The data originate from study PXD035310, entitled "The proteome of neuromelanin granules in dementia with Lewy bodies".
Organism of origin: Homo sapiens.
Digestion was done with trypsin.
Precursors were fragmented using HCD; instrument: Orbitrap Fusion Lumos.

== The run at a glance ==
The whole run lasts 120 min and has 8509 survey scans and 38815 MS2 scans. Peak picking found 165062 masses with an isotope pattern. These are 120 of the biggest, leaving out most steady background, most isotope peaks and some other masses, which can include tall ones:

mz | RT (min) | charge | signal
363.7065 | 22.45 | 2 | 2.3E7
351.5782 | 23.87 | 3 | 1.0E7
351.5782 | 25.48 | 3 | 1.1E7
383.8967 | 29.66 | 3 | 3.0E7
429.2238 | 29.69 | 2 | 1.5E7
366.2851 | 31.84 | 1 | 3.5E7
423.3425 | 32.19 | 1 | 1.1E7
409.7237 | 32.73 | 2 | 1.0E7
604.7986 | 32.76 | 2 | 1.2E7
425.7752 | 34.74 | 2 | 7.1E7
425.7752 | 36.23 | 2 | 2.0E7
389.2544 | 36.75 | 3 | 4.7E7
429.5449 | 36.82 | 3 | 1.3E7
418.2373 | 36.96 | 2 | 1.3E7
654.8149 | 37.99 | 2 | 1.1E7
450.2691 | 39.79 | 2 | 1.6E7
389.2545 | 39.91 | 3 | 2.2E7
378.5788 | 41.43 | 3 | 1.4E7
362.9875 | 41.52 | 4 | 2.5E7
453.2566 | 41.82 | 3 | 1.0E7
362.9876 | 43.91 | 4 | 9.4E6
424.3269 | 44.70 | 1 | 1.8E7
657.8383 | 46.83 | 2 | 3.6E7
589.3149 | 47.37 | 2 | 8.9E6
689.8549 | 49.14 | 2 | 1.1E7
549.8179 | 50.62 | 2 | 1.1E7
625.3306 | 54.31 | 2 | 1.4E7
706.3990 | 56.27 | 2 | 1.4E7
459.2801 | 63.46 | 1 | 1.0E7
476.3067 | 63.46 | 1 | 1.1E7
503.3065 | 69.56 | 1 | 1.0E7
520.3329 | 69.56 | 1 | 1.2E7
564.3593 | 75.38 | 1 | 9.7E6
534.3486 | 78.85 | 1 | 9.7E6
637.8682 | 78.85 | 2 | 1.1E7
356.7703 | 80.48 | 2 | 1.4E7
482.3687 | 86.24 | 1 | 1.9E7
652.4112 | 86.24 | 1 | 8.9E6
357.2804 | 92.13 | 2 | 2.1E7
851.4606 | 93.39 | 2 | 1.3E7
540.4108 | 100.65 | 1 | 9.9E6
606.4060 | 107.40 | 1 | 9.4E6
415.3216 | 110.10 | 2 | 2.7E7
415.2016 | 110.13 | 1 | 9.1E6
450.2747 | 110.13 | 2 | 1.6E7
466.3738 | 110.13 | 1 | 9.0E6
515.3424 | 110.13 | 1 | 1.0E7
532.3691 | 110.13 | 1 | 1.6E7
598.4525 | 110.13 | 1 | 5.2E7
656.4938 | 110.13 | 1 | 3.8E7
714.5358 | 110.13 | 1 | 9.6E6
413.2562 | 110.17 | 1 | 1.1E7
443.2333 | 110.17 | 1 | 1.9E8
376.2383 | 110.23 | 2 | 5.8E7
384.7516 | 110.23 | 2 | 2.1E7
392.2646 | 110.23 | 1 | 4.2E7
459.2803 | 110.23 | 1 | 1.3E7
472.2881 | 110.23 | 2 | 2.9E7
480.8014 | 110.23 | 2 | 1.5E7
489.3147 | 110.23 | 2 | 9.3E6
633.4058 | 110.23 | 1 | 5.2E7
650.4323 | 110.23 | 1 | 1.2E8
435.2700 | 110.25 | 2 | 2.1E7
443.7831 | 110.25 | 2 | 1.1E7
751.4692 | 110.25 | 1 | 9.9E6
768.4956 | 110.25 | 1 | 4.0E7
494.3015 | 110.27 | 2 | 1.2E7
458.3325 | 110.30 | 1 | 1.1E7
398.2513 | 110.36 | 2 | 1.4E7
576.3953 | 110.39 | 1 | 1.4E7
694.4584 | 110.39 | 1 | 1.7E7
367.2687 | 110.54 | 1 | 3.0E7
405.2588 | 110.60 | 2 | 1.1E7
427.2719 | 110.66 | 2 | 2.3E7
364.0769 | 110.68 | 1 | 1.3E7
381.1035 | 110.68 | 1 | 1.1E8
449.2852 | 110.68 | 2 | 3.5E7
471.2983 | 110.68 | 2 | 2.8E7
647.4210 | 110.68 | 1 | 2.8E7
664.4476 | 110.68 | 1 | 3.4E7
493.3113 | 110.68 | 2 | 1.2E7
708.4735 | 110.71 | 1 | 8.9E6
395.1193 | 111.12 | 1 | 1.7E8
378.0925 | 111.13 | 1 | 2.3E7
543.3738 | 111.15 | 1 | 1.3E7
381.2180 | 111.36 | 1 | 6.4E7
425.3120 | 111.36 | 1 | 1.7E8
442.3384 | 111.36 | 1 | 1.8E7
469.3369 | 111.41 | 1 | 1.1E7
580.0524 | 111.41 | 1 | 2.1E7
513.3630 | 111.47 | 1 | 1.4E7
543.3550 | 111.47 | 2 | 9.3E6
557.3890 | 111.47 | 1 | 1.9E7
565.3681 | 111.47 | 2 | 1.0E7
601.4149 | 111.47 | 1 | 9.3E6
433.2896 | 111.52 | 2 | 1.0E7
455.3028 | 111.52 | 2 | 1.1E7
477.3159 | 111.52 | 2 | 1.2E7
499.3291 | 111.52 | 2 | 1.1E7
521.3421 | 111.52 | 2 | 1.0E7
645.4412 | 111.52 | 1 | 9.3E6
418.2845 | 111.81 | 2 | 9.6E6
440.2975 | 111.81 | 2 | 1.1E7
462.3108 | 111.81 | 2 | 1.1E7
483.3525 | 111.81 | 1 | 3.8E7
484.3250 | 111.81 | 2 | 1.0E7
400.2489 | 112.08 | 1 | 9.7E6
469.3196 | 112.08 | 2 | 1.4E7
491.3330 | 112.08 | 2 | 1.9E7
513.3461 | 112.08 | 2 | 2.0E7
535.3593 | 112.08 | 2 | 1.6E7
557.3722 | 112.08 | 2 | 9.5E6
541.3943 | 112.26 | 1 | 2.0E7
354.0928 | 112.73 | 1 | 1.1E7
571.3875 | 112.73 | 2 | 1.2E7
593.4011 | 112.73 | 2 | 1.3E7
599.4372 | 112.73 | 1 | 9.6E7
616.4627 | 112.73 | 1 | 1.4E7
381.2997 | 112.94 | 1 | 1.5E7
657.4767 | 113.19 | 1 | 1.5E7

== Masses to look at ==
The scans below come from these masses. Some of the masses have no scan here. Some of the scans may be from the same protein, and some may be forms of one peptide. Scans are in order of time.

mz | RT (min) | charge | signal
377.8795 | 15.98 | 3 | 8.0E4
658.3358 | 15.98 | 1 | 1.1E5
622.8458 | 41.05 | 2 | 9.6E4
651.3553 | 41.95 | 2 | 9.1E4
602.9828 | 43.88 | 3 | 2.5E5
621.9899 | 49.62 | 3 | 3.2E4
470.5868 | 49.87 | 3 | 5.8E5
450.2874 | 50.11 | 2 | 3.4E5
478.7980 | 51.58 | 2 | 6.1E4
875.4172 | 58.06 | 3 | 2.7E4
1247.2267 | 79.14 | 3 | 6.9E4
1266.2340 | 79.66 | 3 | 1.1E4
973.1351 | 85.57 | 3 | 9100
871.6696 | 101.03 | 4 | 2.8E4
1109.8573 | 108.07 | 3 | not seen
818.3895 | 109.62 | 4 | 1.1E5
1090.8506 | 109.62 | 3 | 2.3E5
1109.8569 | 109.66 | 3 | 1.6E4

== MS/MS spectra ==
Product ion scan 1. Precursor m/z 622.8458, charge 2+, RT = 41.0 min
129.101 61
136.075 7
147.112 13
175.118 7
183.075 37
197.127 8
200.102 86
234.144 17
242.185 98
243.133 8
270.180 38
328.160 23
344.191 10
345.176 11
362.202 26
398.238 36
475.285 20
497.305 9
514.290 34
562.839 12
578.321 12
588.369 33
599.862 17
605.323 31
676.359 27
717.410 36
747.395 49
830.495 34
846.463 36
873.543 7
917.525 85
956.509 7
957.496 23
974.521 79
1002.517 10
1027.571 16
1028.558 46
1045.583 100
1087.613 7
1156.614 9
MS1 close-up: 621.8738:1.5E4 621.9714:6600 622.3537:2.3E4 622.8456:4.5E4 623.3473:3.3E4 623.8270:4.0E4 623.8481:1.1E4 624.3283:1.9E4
Fragment ions:
mz,ion
147.11,y1
234.14,y2
362.20,y3
475.29,y4
588.37,y5
717.41,y6
830.50,y7
917.53,y8
1045.58,y9
200.10,b2
328.16,b3
129.10,y1-H2O
344.19,y3-H2O
345.18,y3-NH3
1027.57,y9-H2O
1028.56,y9-NH3
514.29,y9-H2O++
1156.61,y10-NH3
578.32,y10-H2O++
183.08,b2-NH3
243.13,int LE
Sequences that fit:
1) AQQSLELIQSK | 99%
From: Kinectin (KTN1, Q86UP2)

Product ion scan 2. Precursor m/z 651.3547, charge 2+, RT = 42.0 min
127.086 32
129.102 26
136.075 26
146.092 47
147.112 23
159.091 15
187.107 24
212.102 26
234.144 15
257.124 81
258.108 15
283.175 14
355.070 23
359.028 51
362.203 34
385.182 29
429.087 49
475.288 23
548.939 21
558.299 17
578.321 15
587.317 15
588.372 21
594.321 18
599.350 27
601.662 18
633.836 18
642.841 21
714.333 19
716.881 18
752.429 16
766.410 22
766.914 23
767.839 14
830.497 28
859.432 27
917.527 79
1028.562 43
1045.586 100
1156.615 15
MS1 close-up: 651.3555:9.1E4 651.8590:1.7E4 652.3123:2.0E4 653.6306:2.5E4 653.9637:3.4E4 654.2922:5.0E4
Against scan 1, this peptide measures about 57.02 Da heavier. The peaks in common include that scan's y1, y2, y3, y4, y5, y7, y8 and y9. Moved by the same mass: scan 1's b2 to 257.12, b3 to 385.18.
Fragment ions:
mz,ion
147.11,y1
234.14,y2
362.20,y3
475.29,y4
588.37,y5
830.50,y7
917.53,y8
1045.59,y9
257.12,b2
385.18,b3
714.33,b6
129.10,y1-H2O
1028.56,y9-NH3
1156.62,y10-NH3
578.32,y10-H2O++
642.84,p-NH3++
Sequences that fit:
1) (cam)-AQQSLELIQSK | 75%
From: Kinectin (KTN1, Q86UP2), if the peptide is right

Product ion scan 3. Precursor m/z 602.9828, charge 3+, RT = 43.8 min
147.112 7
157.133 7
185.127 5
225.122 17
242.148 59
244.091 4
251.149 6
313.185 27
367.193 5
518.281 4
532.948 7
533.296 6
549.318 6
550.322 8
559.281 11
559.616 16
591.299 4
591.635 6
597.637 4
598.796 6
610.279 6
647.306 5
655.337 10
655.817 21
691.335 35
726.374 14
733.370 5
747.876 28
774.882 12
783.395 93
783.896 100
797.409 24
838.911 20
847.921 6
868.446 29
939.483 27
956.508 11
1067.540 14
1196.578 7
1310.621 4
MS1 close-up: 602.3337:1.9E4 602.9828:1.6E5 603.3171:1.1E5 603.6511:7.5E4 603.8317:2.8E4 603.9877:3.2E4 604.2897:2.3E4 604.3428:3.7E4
Fragment ions:
mz,ion
147.11,y1
518.28,y4
655.34,y5
726.37,y6
797.41,y7
1067.54,y10
1196.58,y11
598.80,y11++
1310.62,y12
655.82,y12++
691.34,y13++
747.88,y14++
783.40,y15++
242.15,b2
313.19,b3
868.45,b8
939.48,b9
647.31,y12-NH3++
774.88,y15-NH3++
838.91,y16-NH3++
225.12,b2-NH3
157.13,int AL-CO
185.13,int AL
244.09,int NE
783.90,y15++ isotope
Sequences that fit:
1) LQALANEQAAAAHELEK | 99%
From: Kinectin (KTN1, Q86UP2)

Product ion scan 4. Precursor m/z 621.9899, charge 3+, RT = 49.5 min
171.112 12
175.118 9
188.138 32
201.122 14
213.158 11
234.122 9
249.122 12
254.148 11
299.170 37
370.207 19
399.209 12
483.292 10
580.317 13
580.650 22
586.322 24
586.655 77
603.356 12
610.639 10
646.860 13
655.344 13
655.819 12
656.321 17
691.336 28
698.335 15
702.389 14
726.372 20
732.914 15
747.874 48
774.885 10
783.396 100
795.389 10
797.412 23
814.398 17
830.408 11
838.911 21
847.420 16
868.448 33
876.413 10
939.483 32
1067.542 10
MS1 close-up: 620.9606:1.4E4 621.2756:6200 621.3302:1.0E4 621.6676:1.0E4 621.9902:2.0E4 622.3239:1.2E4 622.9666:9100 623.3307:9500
Compared with scan 3, the neutral mass is about 57.02 Da heavier. Recurring here: scan 3's y5, y6, y12++, y13++, y14++ and y15++. Shifted by that mass: that scan's b2 to 299.17, b3 to 370.21.
Fragment ions:
mz,ion
655.34,y5
726.37,y6
399.21,y7++
868.45,y8
939.48,y9
655.82,y12++
691.34,y13++
747.87,y14++
783.40,y15++
847.42,y16++
171.11,b1
299.17,b2
370.21,b3
483.29,b4
797.41,b7
1067.54,b10
774.89,y15-NH3++
838.91,y16-NH3++
656.32,y12++ isotope
Sequences that fit:
1) (cam)-LQALANEQAAAAHELEK | 85%
From: Kinectin (KTN1, Q86UP2)

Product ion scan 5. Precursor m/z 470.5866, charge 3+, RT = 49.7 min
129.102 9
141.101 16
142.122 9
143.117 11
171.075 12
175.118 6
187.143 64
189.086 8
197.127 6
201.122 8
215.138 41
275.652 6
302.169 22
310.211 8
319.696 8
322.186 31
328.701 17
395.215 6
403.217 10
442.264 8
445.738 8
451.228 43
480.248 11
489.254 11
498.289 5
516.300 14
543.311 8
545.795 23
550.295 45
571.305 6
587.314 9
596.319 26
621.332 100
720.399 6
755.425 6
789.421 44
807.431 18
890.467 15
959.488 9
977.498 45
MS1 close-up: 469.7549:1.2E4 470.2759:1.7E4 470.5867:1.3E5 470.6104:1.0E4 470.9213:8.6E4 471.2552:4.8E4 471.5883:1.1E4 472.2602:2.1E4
Fragment ions:
mz,ion
175.12,y1
322.19,y2
451.23,y3
550.30,y4
275.65,y4++
621.33,y5
720.40,y6
807.43,y7
215.14,b2
789.42,b7
395.22,y7-H2O++
197.13,b2-H2O
310.21,b3-H2O
187.14,a2
201.12,int LS
302.17,int TLS
Sequences that fit:
1) LTLSM(cam)SVAVEFR | 40%
From: Transcriptional activator protein Pur-alpha (PURA, Q00577), if the peptide is right

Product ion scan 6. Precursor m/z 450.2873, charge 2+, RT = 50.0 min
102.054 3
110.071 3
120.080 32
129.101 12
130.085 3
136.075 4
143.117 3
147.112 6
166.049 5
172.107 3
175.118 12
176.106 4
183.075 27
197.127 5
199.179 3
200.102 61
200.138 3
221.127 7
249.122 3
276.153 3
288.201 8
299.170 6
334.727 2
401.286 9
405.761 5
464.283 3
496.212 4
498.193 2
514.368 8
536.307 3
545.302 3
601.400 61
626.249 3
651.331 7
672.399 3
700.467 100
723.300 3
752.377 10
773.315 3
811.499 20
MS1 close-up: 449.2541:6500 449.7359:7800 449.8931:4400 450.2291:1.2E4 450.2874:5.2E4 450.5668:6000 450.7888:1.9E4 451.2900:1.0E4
Fragment ions:
mz,ion
175.12,y1
288.20,y2
401.29,y3
514.37,y4
601.40,y5
700.47,y6
200.10,b2
299.17,b3
811.50,y7-NH3
405.76,y7-H2O++
183.08,b2-NH3
172.11,a2
Sequences that fit:
1) AQVSLLIR | 99%
From: Prohibitin-2 (PHB2, Q99623)

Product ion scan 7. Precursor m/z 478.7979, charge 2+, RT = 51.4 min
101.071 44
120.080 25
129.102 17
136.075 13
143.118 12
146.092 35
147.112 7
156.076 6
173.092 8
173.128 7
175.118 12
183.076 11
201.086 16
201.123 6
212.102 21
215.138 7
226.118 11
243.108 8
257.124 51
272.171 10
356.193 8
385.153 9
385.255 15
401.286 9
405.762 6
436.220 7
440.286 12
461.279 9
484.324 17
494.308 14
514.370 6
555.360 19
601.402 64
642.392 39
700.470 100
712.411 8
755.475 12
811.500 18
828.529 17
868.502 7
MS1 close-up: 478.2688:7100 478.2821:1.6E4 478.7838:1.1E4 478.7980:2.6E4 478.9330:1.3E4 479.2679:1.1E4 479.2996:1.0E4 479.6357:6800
Relative to scan 6, this peptide measures about 57.02 Da heavier. Shared peaks include that scan's y1, y3, y4, y5 and y6. Shifted by that mass: scan 6's b2 to 257.12, b3 to 356.19.
Fragment ions:
mz,ion
175.12,y1
401.29,y3
514.37,y4
601.40,y5
700.47,y6
828.53,y7
257.12,b2
356.19,b3
811.50,y7-NH3
405.76,y7-H2O++
101.07,a1
173.13,int SL-CO
201.12,int SL
Sequences that fit:
1) (cam)-AQVSLLIR | 85%
From: Prohibitin-2 (PHB2, Q99623)

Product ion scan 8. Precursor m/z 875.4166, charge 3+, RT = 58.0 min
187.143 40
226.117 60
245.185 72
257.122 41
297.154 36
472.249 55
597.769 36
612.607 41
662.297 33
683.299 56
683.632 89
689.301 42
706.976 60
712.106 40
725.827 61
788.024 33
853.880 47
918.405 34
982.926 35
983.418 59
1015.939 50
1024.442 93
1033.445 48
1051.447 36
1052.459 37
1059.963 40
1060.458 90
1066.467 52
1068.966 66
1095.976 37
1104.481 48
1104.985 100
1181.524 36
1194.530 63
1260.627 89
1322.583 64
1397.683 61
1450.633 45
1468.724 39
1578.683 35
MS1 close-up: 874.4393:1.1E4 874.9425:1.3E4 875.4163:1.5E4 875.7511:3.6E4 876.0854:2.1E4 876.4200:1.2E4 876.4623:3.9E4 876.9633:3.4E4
Fragment ions:
mz,ion
245.19,y2
1066.47,b9
1194.53,b10
597.77,b10++
1322.58,b11
1450.63,b12
725.83,b12++
1578.68,b13
853.88,b14++
918.41,b15++
982.93,b16++
1033.45,b17++
1068.97,b18++
1104.48,b19++
1024.44,b17-H2O++
1059.96,b18-H2O++
1060.46,b18-NH3++
1095.98,b19-NH3++
1181.52,b21-H2O++
257.12,int QQ
1104.99,b19++ isotope
Sequences that fit:
1) AAC(cam)EQLHQQQQQQQEETAAATLL | 99%
From: Transcriptional activator protein Pur-alpha (PURA, Q00577)

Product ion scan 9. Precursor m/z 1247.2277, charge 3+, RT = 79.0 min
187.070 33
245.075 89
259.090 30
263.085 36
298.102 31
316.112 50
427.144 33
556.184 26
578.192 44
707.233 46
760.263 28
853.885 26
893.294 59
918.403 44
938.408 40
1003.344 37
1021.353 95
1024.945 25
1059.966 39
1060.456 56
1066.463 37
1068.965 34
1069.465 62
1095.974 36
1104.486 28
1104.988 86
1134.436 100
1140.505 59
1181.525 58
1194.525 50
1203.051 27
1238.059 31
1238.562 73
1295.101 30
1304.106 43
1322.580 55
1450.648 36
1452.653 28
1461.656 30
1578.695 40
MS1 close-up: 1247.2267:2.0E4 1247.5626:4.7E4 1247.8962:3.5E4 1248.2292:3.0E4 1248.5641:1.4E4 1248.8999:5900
Compared with scan 8, this peptide measures about 1115.43 Da heavier. The peaks in common include scan 8's b10, b11, b12, b13, b14++, b15++, b18++ and b19++.
Fragment ions:
mz,ion
263.09,y2
578.19,y5
707.23,y6
893.29,y8
1021.35,y9
1134.44,y10
1461.66,y13
938.41,b8
1066.46,b9
1194.53,b10
1322.58,b11
1450.65,b12
1578.70,b13
853.89,b14++
918.40,b15++
1068.97,b18++
1104.49,b19++
245.08,y2-H2O
1003.34,y9-H2O
1059.97,b18-H2O++
1060.46,b18-NH3++
1095.97,b19-NH3++
1181.53,b21-H2O++
1238.06,b22-H2O++
1238.56,b22-NH3++
1295.10,b23-NH3++
187.07,int GE
259.09,int EE
298.10,int GEE-H2O
316.11,int GEE
1069.47,b18++ isotope
Sequences that fit:
1) AAC(cam)EQLHQQQQQQQEETAAATLLLQGEEEGEED | 99%
From: Transcriptional activator protein Pur-alpha (PURA, Q00577)

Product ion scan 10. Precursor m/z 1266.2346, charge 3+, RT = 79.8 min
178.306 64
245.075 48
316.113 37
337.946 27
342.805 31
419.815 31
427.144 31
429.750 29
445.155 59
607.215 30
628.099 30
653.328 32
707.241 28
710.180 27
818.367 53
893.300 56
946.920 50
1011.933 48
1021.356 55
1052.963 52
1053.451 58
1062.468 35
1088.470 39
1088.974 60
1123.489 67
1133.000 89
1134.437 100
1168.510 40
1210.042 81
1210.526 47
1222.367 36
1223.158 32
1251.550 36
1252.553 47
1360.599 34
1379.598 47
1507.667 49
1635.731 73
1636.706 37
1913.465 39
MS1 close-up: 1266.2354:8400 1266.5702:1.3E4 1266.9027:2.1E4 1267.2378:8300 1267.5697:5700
Fragment ions:
mz,ion
707.24,y6
893.30,y8
1021.36,y9
1134.44,y10
1360.60,y12
1123.49,b9
1251.55,b10
1379.60,b11
1507.67,b12
1635.73,b13
818.37,b13++
946.92,b15++
1133.00,b19++
1168.51,b20++
245.08,y2-H2O
1052.96,b17-H2O++
1053.45,b17-NH3++
1088.47,b18-H2O++
1088.97,b18-NH3++
1210.04,b21-H2O++
1210.53,b21-NH3++
316.11,int GEE
445.16,int GEEE
1252.55,b10 isotope
Sequences that fit:
1) AAC(cam)EQLH(cam)QQQQQQQEETAAATLLLQGEEEGEED | 20%
2) AAC(cam)E(cam)QLHQQQQQQQEETAAATLLLQGEEEGEED | 5%
Localization is not certain.
From: Transcriptional activator protein Pur-alpha (PURA, Q00577), if the peptide is right

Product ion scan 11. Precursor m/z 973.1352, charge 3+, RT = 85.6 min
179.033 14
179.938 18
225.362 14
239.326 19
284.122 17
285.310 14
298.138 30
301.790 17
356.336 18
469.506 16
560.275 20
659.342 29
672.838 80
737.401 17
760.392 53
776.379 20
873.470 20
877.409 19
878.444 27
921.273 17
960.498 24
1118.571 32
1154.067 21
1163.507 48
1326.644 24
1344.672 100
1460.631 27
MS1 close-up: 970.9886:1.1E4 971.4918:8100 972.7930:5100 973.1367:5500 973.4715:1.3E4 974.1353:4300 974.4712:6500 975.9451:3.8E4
Fragment ions:
mz,ion
560.28,y4
659.34,y5
760.39,y6
873.47,y7
960.50,y8
1118.57,y10
1344.67,y12
672.84,y12++
776.38,b7
1163.51,b10
1460.63,b13
1326.64,y12-H2O
284.12,int PEG
298.14,int EPA
Sequences that fit:
1) LIDDYGVEEEPAELPEGTSLTVDNK(fo)R | 40%
From: Transcriptional activator protein Pur-alpha (PURA, Q00577), if the peptide is right

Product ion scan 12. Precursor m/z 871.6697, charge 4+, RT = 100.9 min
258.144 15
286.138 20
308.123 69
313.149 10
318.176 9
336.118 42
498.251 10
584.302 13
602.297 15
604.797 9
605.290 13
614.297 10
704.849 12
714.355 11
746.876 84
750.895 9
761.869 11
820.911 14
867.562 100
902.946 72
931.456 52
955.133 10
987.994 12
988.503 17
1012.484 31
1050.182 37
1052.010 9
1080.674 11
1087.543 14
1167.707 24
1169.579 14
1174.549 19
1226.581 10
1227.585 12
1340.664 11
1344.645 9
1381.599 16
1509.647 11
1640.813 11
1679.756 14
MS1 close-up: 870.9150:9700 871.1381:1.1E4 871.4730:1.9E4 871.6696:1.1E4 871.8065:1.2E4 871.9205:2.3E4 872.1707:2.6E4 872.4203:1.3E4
Fragment ions:
mz,ion
746.88,y13++
498.25,y13+++
902.95,y16++
602.30,y16+++
931.46,y17++
987.99,y18++
1052.01,y19++
1087.54,y20++
955.13,y25+++
1012.48,y27+++
1050.18,y28+++
336.12,b2
1381.60,b11
1509.65,b12
1679.76,b14
308.12,a2
286.14,int LGD
313.15,int PSQ
988.50,y18++ isotope
Sequences that fit:
1) (cam)-DYLGDFIEHYAQLGPSQPPDLAQAQDEPRR | 20%
2) D(cam)YLGDFIEHYAQLGPSQPPDLAQAQDEPRR | 10%
Localization is not certain.
From: Transcriptional activator protein Pur-alpha (PURA, Q00577), if the peptide is right

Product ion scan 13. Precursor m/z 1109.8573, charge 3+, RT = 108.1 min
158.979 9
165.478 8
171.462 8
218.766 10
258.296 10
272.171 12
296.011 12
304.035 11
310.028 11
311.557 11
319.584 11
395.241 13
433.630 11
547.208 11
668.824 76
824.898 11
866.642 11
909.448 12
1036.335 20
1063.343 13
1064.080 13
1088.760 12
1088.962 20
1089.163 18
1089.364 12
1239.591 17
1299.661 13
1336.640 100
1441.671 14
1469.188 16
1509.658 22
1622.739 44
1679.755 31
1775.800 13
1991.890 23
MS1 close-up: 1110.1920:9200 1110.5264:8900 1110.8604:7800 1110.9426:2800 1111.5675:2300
Fragment ions: no assignments
Sequences that fit: unidentified

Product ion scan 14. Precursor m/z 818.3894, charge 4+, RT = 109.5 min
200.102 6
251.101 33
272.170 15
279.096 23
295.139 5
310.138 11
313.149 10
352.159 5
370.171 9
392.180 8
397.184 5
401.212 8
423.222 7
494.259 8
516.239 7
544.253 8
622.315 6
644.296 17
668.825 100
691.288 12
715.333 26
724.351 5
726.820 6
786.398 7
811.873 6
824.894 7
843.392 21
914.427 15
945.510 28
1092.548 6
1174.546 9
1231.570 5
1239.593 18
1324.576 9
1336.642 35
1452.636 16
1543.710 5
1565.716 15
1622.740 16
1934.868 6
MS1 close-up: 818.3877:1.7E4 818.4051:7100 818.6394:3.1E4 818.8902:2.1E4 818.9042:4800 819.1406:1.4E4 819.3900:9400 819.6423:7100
Fragment ions:
mz,ion
272.17,y2
401.21,y3
516.24,y4
644.30,y5
715.33,y6
843.39,y7
914.43,y8
1239.59,y11
1336.64,y12
668.83,y12++
824.89,y15++
279.10,b2
392.18,b3
1324.58,b11
1452.64,b12
726.82,b12++
1565.72,b13
1622.74,b14
811.87,b14++
1934.87,b17
251.10,a2
200.10,int AQ
295.14,int PSQ-H2O
310.14,int PPD
313.15,int PSQ
370.17,int GPSQ
423.22,int PPDL
494.26,int PPDLA
622.32,int PPDLAQ
Sequences that fit:
1) DYLGDFIEHYAQLGPSQPPDLAQAQDEPR | 99%
From: Transcriptional activator protein Pur-alpha (PURA, Q00577)

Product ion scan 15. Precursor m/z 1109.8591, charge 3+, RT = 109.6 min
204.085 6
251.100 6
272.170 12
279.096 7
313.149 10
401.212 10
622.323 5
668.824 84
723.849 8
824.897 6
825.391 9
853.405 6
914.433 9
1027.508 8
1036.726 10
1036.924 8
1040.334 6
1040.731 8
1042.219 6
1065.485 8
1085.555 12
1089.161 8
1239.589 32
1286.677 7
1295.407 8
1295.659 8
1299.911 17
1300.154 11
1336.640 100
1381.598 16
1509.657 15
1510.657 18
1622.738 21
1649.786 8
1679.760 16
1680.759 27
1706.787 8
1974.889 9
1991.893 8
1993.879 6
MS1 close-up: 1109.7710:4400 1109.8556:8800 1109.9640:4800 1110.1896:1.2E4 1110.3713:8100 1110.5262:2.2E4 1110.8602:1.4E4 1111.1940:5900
Fragment ions:
mz,ion
272.17,y2
401.21,y3
914.43,y8
1027.51,y9
1239.59,y11
1336.64,y12
668.82,y12++
824.90,y15++
853.41,y16++
279.10,b2
1381.60,b11
1509.66,b12
1622.74,b13
1679.76,b14
1991.89,b17
723.85,y13-H2O++
1974.89,b17-NH3
251.10,a2
313.15,int PSQ
1510.66,b12 isotope
1680.76,b14 isotope
Sequences that fit:
1) DYLGDFIEH(cam)YAQLGPSQPPDLAQAQDEPR | 25%
2) DYLGD(cam)FIEHYAQLGPSQPPDLAQAQDEPR | 10%
3) DYLGDFIE(cam)HYAQLGPSQPPDLAQAQDEPR | 5%
Localization is not certain.
From: Transcriptional activator protein Pur-alpha (PURA, Q00577), if the peptide is right

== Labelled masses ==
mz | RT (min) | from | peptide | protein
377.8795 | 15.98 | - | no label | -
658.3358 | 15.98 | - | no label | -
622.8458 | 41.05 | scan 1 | AQQSLELIQSK | KTN1
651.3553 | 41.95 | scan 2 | (cam)-AQQSLELIQSK (uncertain) | KTN1, if the peptide is right
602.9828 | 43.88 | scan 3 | LQALANEQAAAAHELEK | KTN1
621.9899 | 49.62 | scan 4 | (cam)-LQALANEQAAAAHELEK | KTN1
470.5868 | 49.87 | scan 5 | LTLSM(cam)SVAVEFR (only a guess) | PURA, if the peptide is right
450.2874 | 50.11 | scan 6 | AQVSLLIR | PHB2
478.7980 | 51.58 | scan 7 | (cam)-AQVSLLIR | PHB2
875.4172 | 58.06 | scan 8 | AAC(cam)EQLHQQQQQQQEETAAATLL | PURA
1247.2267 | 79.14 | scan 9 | AAC(cam)EQLHQQQQQQQEETAAATLLLQGEEEGEED | PURA
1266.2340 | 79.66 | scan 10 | AAC(cam)EQLH(cam)QQQQQQQEETAAATLLLQGEEEGEED (only a guess) | PURA, if the peptide is right
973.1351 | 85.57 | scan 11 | LIDDYGVEEEPAELPEGTSLTVDNK(fo)R (only a guess) | PURA, if the peptide is right
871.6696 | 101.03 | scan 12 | (cam)-DYLGDFIEHYAQLGPSQPPDLAQAQDEPRR (only a guess) | PURA, if the peptide is right
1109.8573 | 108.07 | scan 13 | no label | -
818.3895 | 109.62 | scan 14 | DYLGDFIEHYAQLGPSQPPDLAQAQDEPR | PURA
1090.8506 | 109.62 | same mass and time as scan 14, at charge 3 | DYLGDFIEHYAQLGPSQPPDLAQAQDEPR | PURA
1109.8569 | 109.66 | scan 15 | DYLGDFIEH(cam)YAQLGPSQPPDLAQAQDEPR (only a guess) | PURA, if the peptide is right

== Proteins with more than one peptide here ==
- Scans 1, 3 and 4: 2 peptides of Kinectin (KTN1, Q86UP2). These scans cover residues 654-670 and 1286-1296 of its 1357 residues. Scan 2 may belong here too.
- Scans 8, 9 and 14: 3 peptides of Transcriptional activator protein Pur-alpha (PURA, Q00577). These scans cover residues 112-140 and 290-322 of its 322 residues. Scans 5, 10, 11, 12 and 15 may belong here too.